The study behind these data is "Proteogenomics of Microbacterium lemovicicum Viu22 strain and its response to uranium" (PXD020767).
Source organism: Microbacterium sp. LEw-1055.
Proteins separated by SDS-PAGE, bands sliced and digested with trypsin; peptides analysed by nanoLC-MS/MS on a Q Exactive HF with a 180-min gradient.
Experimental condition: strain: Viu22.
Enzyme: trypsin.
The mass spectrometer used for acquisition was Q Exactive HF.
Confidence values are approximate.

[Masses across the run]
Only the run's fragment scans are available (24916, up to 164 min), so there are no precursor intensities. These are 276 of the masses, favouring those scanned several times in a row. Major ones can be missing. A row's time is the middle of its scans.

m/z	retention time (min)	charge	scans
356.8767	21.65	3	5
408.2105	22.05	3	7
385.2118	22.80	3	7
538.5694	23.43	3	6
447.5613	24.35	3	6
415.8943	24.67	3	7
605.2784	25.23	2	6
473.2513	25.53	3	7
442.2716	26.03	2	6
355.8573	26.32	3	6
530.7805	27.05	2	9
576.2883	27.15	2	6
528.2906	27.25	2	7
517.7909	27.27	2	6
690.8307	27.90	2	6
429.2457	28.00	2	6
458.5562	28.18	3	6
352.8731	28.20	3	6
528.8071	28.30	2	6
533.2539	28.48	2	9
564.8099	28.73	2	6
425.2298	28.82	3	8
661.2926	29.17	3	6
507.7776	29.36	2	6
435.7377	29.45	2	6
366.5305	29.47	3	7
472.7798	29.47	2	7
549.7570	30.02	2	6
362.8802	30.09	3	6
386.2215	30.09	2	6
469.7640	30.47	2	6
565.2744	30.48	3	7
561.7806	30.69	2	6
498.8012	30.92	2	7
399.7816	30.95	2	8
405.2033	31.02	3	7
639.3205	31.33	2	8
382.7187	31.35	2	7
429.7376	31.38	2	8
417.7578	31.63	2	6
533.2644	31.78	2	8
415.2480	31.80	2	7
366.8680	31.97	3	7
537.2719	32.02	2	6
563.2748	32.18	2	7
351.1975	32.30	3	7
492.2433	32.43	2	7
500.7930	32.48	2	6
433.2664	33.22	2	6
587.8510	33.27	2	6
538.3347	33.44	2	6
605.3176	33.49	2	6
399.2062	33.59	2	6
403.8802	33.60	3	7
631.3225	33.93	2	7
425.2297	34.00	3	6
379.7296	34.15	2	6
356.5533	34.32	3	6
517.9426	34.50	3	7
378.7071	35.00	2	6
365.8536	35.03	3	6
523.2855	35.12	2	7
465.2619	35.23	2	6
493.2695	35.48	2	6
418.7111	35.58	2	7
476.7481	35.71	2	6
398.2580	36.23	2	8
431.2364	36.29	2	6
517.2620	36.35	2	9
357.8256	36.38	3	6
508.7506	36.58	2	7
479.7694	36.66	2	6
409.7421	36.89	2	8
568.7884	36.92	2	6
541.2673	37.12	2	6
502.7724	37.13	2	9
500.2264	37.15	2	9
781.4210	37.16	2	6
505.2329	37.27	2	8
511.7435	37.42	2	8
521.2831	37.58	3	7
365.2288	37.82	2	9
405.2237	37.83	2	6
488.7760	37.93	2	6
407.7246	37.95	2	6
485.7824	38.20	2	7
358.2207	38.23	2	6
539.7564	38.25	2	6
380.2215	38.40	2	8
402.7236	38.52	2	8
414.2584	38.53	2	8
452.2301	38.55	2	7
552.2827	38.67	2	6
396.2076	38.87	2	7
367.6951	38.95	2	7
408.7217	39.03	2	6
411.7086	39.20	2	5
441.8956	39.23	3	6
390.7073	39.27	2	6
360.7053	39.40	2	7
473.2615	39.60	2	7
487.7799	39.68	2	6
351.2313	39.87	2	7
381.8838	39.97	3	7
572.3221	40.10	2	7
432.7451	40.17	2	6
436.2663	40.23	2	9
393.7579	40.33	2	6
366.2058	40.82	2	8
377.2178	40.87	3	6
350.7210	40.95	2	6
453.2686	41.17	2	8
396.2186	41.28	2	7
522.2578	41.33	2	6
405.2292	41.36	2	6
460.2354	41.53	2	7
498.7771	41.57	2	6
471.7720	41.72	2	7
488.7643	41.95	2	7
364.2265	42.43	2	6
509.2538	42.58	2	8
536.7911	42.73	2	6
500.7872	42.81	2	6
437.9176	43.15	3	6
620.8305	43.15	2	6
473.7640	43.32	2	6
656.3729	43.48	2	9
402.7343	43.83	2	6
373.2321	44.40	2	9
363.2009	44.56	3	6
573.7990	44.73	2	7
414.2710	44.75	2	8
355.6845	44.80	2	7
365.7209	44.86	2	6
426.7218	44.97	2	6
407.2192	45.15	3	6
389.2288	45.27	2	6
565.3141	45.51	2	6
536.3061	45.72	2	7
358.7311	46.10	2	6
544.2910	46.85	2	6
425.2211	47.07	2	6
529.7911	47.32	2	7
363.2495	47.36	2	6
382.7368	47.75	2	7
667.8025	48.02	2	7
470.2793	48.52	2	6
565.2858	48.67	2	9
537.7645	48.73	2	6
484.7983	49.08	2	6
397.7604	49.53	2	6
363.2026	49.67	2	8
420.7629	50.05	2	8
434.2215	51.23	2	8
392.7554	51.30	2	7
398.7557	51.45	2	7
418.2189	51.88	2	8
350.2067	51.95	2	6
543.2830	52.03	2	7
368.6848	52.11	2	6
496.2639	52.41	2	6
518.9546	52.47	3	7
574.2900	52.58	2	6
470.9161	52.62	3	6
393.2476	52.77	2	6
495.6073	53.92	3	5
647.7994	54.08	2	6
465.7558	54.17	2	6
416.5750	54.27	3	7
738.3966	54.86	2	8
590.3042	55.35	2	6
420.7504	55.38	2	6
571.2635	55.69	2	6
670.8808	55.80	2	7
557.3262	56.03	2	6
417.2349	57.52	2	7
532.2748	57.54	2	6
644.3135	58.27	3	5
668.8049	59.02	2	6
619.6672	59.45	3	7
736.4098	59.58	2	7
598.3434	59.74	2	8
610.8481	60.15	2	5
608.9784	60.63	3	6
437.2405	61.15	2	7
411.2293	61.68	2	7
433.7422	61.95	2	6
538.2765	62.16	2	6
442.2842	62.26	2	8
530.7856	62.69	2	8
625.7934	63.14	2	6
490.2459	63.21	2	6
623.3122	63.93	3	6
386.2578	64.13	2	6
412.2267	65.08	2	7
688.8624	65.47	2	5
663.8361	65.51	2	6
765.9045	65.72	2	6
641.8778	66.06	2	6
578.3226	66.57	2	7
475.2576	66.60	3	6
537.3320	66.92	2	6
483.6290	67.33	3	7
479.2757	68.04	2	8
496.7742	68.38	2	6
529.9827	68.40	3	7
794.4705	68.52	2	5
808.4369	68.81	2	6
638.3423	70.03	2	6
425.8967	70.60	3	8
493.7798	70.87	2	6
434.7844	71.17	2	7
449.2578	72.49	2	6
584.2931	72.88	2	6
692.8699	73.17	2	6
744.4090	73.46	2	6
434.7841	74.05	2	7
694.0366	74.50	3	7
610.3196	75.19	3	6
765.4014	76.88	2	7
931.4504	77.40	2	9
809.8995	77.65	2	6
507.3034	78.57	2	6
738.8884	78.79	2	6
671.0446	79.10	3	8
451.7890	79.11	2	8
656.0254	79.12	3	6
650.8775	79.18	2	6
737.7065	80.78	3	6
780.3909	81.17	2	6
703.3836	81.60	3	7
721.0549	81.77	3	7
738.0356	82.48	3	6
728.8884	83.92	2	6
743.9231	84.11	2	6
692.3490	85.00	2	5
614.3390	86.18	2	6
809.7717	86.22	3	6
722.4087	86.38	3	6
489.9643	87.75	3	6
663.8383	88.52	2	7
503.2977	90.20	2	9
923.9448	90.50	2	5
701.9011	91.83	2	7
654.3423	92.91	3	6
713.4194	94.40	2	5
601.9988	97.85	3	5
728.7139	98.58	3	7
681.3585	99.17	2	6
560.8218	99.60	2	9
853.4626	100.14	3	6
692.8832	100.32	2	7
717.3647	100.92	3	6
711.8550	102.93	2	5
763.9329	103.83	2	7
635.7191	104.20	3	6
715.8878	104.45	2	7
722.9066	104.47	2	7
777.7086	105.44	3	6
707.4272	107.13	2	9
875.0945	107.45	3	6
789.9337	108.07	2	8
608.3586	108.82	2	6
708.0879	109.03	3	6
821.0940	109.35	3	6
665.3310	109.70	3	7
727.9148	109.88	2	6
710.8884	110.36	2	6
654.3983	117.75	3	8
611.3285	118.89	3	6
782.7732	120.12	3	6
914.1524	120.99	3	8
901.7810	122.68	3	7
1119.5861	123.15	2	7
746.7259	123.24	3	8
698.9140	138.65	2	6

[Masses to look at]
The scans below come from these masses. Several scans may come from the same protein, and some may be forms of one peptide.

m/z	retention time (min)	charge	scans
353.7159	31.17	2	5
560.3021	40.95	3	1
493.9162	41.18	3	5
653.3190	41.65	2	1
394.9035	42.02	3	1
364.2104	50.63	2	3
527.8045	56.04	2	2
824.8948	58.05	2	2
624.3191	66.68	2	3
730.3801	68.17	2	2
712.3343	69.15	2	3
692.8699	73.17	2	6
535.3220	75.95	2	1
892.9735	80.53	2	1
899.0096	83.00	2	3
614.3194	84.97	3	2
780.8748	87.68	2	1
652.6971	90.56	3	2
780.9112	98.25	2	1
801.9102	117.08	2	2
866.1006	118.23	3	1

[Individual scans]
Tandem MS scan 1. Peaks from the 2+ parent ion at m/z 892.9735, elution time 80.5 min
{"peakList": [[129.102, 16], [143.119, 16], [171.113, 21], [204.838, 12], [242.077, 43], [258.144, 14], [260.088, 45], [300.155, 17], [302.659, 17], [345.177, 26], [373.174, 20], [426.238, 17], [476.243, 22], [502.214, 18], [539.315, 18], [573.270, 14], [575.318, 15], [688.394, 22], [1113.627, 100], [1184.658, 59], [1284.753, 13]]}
Peak annotations: 129.10 -> y1-H2O, 143.12 -> GL-CO internal, 171.11 -> GL internal, 242.08 -> b3-H2O, 258.14 -> SGL internal, 260.09 -> b3, 300.16 -> GLE internal, 345.18 -> a4, 373.17 -> b4, 426.24 -> PSQI internal, 476.24 -> y5, 502.21 -> b5, 539.32 -> PSQII internal, 575.32 -> y6, 688.39 -> y7, 1113.63 -> y11, 1184.66 -> y12
Possible peptides: {"DSGLEVAPSQIIVTNGGK": "90%"}

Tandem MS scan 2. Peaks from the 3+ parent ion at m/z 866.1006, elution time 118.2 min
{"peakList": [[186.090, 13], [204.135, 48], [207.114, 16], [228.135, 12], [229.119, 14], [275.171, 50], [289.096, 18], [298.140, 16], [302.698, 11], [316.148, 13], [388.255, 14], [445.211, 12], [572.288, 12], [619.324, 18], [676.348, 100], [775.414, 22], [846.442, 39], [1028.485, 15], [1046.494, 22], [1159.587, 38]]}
Peak annotations: 204.14 -> y2, 228.14 -> AVG internal, 229.12 -> ID internal, 275.17 -> y3, 289.10 -> GAC(+57.02) internal, 298.14 -> b3-H2O, 316.15 -> b3, 388.26 -> y4, 619.32 -> y6, 676.35 -> y7, 775.41 -> y8, 1028.49 -> b10-H2O, 1046.49 -> b10, 1159.59 -> b11
Possible peptides: {"LSDGTEKDVTIIDSFEAVGAC(+57.02)LAGK": "90%"}
Protein: Dihydroxy-acid dehydratase (ilvD, A0A147F790, Microbacterium testaceum)

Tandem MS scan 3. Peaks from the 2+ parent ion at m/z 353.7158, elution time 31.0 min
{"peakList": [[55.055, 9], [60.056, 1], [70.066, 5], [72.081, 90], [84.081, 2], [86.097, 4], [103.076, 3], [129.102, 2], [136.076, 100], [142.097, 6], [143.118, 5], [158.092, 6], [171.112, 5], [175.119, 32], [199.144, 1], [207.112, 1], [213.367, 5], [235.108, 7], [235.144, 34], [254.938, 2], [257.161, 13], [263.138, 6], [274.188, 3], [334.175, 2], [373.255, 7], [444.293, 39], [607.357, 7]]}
Peak annotations: -
Possible peptides: none found

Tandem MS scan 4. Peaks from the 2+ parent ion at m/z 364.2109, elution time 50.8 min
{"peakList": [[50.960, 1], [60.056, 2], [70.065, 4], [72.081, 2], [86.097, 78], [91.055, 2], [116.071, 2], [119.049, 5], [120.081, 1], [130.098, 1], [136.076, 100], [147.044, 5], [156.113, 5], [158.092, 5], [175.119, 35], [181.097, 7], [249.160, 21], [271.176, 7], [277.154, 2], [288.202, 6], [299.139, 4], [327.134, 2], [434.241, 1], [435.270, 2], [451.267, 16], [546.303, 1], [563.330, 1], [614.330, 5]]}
Peak annotations: -
Possible peptides: no reliable match

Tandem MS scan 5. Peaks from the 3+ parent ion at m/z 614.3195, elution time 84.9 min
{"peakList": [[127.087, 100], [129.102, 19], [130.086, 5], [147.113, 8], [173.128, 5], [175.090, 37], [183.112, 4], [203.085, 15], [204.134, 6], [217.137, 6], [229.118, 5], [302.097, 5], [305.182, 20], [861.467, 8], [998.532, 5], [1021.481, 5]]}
Peak annotations: 129.10 -> y1-H2O, 130.09 -> y1-NH3, 147.11 -> y1, 175.09 -> a2, 203.09 -> b2, 204.13 -> y2, 229.12 -> LD internal, 302.10 -> DEG internal, 305.18 -> y3, 861.47 -> y9, 998.53 -> y10
Possible peptides: {"AMLDEGLLHGDALTVTGK": "90%"}
Protein: Dihydroxy-acid dehydratase (ilvD, A0A147F790, Microbacterium testaceum)

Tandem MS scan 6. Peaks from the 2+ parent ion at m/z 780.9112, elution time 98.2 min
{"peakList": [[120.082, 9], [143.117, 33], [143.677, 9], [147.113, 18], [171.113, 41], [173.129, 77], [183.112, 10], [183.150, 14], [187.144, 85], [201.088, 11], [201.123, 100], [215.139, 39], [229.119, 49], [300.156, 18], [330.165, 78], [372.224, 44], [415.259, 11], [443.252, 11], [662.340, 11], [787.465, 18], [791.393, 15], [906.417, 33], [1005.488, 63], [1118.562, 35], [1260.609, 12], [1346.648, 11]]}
Peak annotations: 173.13 -> LS-CO internal, 183.11 -> LS-H2O internal, 187.14 -> a2, 201.09 -> EA internal, 201.12 -> LS internal, 215.14 -> b2, 229.12 -> LD internal, 330.17 -> b3, 443.25 -> b4, 662.34 -> y6, 791.39 -> y7, 906.42 -> y8, 1005.49 -> y9, 1118.56 -> y10
Possible peptides: {"TLDLIVDEAELSSR": "50%", "TLDLLVDEAELSSR": "50%"}
Leucine and isoleucine cannot be told apart here.
Protein: Dihydroxy-acid dehydratase (ilvD, A0A147F790, Microbacterium testaceum)

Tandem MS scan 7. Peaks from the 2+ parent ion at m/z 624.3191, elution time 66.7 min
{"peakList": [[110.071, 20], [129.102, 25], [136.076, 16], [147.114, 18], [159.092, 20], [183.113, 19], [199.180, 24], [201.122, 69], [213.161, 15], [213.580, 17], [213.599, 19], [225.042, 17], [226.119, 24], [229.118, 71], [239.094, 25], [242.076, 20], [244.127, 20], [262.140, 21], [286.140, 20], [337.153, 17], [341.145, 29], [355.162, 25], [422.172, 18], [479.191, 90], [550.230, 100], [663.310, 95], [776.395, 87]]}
Peak annotations: 129.10 -> y1-H2O, 147.11 -> y1, 201.12 -> a2, 213.16 -> VL internal, 229.12 -> b2, 244.13 -> y2-H2O, 262.14 -> y2, 286.14 -> b3, 355.16 -> b4-H2O, 422.17 -> y3, 479.19 -> y4, 550.23 -> y5, 663.31 -> y6, 776.40 -> y7
Possible peptides: {"LDGSVLLAGC(+57.02)DK": "99%"}
Protein: Dihydroxy-acid dehydratase (ilvD, A0A147F790, Microbacterium testaceum)

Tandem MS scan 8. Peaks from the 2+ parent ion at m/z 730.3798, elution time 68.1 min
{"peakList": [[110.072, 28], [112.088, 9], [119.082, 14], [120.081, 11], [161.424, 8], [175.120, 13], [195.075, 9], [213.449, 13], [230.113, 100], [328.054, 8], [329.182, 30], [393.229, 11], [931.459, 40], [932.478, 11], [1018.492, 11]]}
Peak annotations: 112.09 -> Imm-R-NH3, 120.08 -> Imm-F, 175.12 -> y1, 230.11 -> b2, 329.18 -> b3, 393.23 -> y3, 931.46 -> y9, 1018.49 -> y10
Possible peptides: {"TQVLSPASPADFAR": "90%"}
Protein: Deoxyguanosinetriphosphate triphosphohydrolase (DC432_10330, A0A2T7WE17, Microbacterium testaceum)

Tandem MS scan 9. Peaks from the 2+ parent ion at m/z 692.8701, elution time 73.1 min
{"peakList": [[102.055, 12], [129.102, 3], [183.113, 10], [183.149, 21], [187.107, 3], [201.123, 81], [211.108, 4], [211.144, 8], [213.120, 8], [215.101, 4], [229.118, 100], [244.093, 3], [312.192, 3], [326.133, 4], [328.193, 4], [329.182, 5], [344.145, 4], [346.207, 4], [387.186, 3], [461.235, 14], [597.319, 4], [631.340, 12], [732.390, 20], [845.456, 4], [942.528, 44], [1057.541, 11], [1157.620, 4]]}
Peak annotations: 102.06 -> Imm-E, 129.10 -> y1-H2O, 183.15 -> PL-CO internal, 187.11 -> VD-CO internal, 201.12 -> a2, 211.11 -> b2-H2O, 211.14 -> PL internal, 215.10 -> VD internal, 229.12 -> b2, 244.09 -> DQ internal, 312.19 -> PLT internal, 326.13 -> EVD-H2O internal, 329.18 -> y3-NH3, 344.15 -> EVD internal, 346.21 -> y3, 387.19 -> TGID internal, 461.24 -> y4, 631.34 -> y6, 732.39 -> y7, 942.53 -> y9, 1057.54 -> y10
Possible peptides: {"VEVDPLTGIDQAK": "99%"}

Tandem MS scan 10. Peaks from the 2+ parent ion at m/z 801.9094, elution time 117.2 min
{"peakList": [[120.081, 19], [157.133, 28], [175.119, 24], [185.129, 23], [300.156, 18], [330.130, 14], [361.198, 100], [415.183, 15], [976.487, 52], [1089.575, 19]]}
Peak annotations: 157.13 -> a2, 175.12 -> y1, 185.13 -> b2, 300.16 -> b3, 330.13 -> DDV internal, 361.20 -> y2, 415.18 -> b4, 976.49 -> y8, 1089.58 -> y9
Possible peptides: {"ALDDVLAQSLTDWR": "99%"}

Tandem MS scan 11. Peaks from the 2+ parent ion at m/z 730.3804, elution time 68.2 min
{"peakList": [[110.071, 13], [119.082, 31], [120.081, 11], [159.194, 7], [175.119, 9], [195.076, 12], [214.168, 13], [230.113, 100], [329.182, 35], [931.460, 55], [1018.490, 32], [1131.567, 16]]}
Same precursor as scan 8 and at about the same time. The peaks in common include scan 8's b2, b3, y1, y9 and y10.
Peak annotations: 120.08 -> Imm-F, 175.12 -> y1, 230.11 -> b2, 329.18 -> b3, 931.46 -> y9, 1018.49 -> y10, 1131.57 -> y11
Possible peptides: {"TQVLSPASPADFAR": "90%"}
Protein: Deoxyguanosinetriphosphate triphosphohydrolase (DC432_10330, A0A2T7WE17, Microbacterium testaceum)

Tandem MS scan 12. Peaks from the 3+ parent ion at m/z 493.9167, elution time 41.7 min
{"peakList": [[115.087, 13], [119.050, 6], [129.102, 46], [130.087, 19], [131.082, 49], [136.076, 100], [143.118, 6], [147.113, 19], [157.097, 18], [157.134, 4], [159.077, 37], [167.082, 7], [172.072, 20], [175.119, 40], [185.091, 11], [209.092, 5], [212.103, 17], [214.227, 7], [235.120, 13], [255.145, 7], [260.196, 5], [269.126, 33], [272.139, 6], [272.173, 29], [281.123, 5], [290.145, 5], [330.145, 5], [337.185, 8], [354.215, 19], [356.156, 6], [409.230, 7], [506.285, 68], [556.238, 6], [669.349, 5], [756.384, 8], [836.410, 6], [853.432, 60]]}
Peak annotations: 131.08 -> a2, 136.08 -> Imm-Y, 157.10 -> SP-CO internal, 159.08 -> b2, 167.08 -> SP-H2O internal, 172.07 -> NG internal, 175.12 -> y1, 185.09 -> SP internal, 212.10 -> PN internal, 235.12 -> PH internal, 255.15 -> y2-NH3, 269.13 -> PNG internal, 272.17 -> y2, 356.16 -> SPNG internal, 409.23 -> y3, 506.29 -> y4, 669.35 -> y5, 756.38 -> y6, 836.41 -> y7-NH3, 853.43 -> y7
Possible peptides: {"SASPNGIPSYPHPR": "99%"}

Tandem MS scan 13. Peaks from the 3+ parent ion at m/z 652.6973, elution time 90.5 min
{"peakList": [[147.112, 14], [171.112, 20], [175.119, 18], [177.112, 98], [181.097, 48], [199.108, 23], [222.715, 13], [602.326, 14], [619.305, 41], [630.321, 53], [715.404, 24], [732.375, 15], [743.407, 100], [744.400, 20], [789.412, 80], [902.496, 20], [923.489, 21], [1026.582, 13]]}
Peak annotations: 147.11 -> y1, 171.11 -> IG internal, 181.10 -> PT-H2O internal, 199.11 -> PT internal, 602.33 -> a6, 619.31 -> y6, 630.32 -> b6, 743.41 -> b7, 789.41 -> y8, 902.50 -> y9, 923.49 -> b9-H2O
Possible peptides: {"GRETSVIPTIIGLSQDAAK": "90%"}

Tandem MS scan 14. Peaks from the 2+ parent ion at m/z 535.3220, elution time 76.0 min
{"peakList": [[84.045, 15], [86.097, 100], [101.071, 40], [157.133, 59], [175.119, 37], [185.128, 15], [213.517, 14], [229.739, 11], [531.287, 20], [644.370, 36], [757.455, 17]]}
Peak annotations: 84.05 -> Imm-Q-NH3, 86.10 -> Imm-L/I, 101.07 -> Imm-Q, 157.13 -> a2, 175.12 -> y1, 185.13 -> b2, 531.29 -> y4, 644.37 -> y5, 757.46 -> y6
Possible peptides: {"ALQLLLQDR": "98%"}
Protein: Enoyl-CoA hydratase (DC432_03080, A0A2T7WWZ5, Microbacterium testaceum)

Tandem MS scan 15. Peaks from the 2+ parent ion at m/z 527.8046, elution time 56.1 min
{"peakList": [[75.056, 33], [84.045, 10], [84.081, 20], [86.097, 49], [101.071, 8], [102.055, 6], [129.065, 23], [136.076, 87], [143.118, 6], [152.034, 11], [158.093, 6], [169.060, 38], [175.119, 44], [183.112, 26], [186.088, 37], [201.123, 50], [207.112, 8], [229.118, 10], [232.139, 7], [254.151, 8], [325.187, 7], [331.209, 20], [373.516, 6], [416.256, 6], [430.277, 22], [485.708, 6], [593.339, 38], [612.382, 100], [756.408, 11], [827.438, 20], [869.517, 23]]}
Peak annotations: 84.05 -> Imm-Q-NH3, 86.10 -> Imm-L/I, 101.07 -> Imm-Q, 158.09 -> a2, 169.06 -> b2-NH3, 175.12 -> y1, 186.09 -> b2, 325.19 -> PVQ internal, 416.26 -> y3, 612.38 -> y5, 869.52 -> y8
Possible peptides: {"GQSGLPVQLR": "90%"}
Protein: cytochrome-c oxidase (RSA3_11535, A0A147F632, Microbacterium testaceum)
Likely also present: EVAYYVVGR (2+), giving 229.12 -> b2, 232.14 -> y2, 331.21 -> y3, 430.28 -> y4, 593.34 -> y5, 756.41 -> y6, 827.44 -> y7

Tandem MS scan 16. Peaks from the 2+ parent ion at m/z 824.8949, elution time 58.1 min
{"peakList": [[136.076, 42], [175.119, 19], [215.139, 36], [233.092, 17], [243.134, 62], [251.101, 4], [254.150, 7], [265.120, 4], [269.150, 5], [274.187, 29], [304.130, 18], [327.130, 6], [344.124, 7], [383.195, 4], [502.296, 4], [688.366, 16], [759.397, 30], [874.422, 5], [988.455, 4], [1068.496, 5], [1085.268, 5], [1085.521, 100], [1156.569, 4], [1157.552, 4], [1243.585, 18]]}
Peak annotations: 136.08 -> Imm-Y, 175.12 -> y1, 215.14 -> a2, 233.09 -> YS-H2O internal, 243.13 -> b2, 251.10 -> YS internal, 274.19 -> y2, 327.13 -> PND internal, 502.30 -> y4, 688.37 -> y6, 759.40 -> y7, 874.42 -> y8, 988.46 -> y9, 1068.50 -> y10-NH3, 1085.52 -> y10, 1156.57 -> y11, 1243.59 -> y12
Possible peptides: {"LEYSAPNDAGEVEVR": "99%"}

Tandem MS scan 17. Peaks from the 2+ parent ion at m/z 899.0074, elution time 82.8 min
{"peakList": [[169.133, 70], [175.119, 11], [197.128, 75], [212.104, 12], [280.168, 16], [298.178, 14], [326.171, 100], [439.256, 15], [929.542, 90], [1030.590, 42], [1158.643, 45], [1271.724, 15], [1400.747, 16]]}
Peak annotations: 169.13 -> PV-CO internal, 175.12 -> y1, 197.13 -> PV internal, 280.17 -> b3-H2O, 298.18 -> b3, 326.17 -> PVE internal, 439.26 -> PVEI internal, 929.54 -> y9, 1030.59 -> y10, 1158.64 -> y11, 1271.72 -> y12, 1400.75 -> y13
Possible peptides: {"VTPVEIQTPVTSTIGVR": "90%"}

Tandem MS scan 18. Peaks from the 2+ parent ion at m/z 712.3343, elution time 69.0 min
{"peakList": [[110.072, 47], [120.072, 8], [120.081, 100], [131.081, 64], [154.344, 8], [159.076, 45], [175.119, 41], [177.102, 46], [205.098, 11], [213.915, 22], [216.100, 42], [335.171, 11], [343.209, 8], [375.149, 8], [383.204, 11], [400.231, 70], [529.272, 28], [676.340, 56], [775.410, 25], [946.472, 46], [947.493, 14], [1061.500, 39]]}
Peak annotations: 120.08 -> Imm-F, 131.08 -> a2, 159.08 -> b2, 175.12 -> y1, 177.10 -> GF-CO internal, 205.10 -> GF internal, 216.10 -> b3, 343.21 -> y3, 383.20 -> y4-NH3, 400.23 -> y4, 529.27 -> y5, 676.34 -> y6, 775.41 -> y7, 946.47 -> y9, 1061.50 -> y10
Possible peptides: {"SAGFDGNVFEGPAR": "99%"}
Protein: Dihydroxy-acid dehydratase (ilvD, A0A147F790, Microbacterium testaceum)

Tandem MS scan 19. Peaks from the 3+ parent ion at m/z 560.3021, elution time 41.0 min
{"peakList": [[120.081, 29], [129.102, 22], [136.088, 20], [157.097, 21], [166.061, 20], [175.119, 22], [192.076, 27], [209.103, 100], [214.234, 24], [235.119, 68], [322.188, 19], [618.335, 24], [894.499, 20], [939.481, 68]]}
Peak annotations: 120.08 -> Imm-F, 175.12 -> y1, 209.10 -> b2, 235.12 -> PH internal, 322.19 -> b3, 618.34 -> y5, 939.48 -> y8
Possible peptides: {"AHLAPHLPSHPFAQR": "90%"}

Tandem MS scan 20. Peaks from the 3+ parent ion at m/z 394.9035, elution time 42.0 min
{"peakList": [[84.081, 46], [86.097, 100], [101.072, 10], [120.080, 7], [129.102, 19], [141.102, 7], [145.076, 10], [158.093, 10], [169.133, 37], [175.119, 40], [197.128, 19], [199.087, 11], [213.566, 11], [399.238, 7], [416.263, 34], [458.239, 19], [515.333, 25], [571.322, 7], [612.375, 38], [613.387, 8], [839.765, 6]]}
Peak annotations: 84.08 -> Imm-K-NH3, 86.10 -> Imm-L/I, 101.07 -> Imm-Q, 158.09 -> y1-NH3, 169.13 -> PV-CO internal, 175.12 -> y1, 197.13 -> PV internal, 399.24 -> y3-NH3, 416.26 -> y3, 458.24 -> b5, 515.33 -> y4, 571.32 -> b6
Possible peptides: {"KGQSGLPVQLR": "99%"}
Protein: cytochrome-c oxidase (RSA3_11535, A0A147F632, Microbacterium testaceum)

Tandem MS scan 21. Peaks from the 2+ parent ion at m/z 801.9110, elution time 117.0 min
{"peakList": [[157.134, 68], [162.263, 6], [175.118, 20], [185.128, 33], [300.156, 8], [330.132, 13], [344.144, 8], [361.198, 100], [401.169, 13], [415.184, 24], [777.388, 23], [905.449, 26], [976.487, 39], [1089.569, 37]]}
Same precursor as scan 10 and at about the same time. Shared peaks include scan 10's b2, b3, b4, y1, y2, y8 and y9.
Peak annotations: 157.13 -> a2, 175.12 -> y1, 185.13 -> b2, 300.16 -> b3, 330.13 -> DDV internal, 344.14 -> LDD internal, 361.20 -> y2, 415.18 -> b4, 777.39 -> y6, 905.45 -> y7, 976.49 -> y8, 1089.57 -> y9
Possible peptides: {"ALDDVLAQSLTDWR": "99%"}

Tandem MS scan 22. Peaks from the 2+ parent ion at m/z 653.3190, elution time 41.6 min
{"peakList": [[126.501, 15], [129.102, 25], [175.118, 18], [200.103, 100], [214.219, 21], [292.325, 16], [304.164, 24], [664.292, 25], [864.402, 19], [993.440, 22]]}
Peak annotations: 175.12 -> y1, 200.10 -> b2, 304.16 -> y2, 664.29 -> y6, 864.40 -> y8, 993.44 -> y9
Possible peptides: {"AQIESLASSDER": "99%"}

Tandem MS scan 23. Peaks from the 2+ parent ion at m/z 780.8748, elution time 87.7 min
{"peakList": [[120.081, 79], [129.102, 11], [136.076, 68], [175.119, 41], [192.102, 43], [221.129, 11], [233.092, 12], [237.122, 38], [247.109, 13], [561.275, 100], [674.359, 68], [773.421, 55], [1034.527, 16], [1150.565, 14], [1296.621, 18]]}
Peak annotations: 120.08 -> Imm-F, 136.08 -> Imm-Y, 175.12 -> y1, 237.12 -> a2, 247.11 -> b2-H2O, 561.28 -> y5, 674.36 -> y6, 773.42 -> y7, 1034.53 -> y9, 1296.62 -> y11
Possible peptides: {"YTFDNFVIGQSNR": "99%"}
Protein: Chromosomal replication initiator protein DnaA (dnaA, A0A2T7WTG4, Microbacterium testaceum)

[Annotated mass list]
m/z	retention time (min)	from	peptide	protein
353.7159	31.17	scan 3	no label	-
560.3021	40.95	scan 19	AHLAPHLPSHPFAQR	-
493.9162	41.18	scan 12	SASPNGIPSYPHPR	-
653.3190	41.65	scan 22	AQIESLASSDER	-
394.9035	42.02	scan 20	KGQSGLPVQLR	cytochrome-c oxidase (A0A147F632)
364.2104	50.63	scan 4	no label	-
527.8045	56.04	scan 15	GQSGLPVQLR	cytochrome-c oxidase (A0A147F632)
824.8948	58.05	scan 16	LEYSAPNDAGEVEVR	-
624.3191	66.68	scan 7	LDGSVLLAGC(+57.02)DK	ilvD
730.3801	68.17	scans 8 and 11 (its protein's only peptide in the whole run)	TQVLSPASPADFAR	Deoxyguanosinetriphosphate triphosphohydrolase (A0A2T7WE17) (rests on one peptide)
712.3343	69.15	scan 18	SAGFDGNVFEGPAR	ilvD
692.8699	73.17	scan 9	VEVDPLTGIDQAK	-
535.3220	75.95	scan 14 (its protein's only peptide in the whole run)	ALQLLLQDR	Enoyl-CoA hydratase (A0A2T7WWZ5) (rests on one peptide)
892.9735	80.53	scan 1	DSGLEVAPSQIIVTNGGK	-
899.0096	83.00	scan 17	VTPVEIQTPVTSTIGVR	-
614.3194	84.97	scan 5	AMLDEGLLHGDALTVTGK	ilvD
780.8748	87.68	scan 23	YTFDNFVIGQSNR	dnaA
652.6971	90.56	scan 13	GRETSVIPTIIGLSQDAAK	-
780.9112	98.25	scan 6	TLDLIVDEAELSSR (I or L uncertain)	ilvD
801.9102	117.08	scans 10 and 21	ALDDVLAQSLTDWR	-
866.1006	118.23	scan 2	LSDGTEKDVTIIDSFEAVGAC(+57.02)LAGK	ilvD

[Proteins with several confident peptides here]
- Scans 2, 5, 6, 7 and 18: 5 peptides of Dihydroxy-acid dehydratase (ilvD, A0A147F790, Microbacterium testaceum). These scans cover residues 125-136, 167-191, 346-363, 411-424 and 526-539 of its 572 residues.
- Scans 15 and 20: 2 peptides of cytochrome-c oxidase (RSA3_11535, A0A147F632, Microbacterium testaceum). These scans cover residues 92-102 of its 301 residues.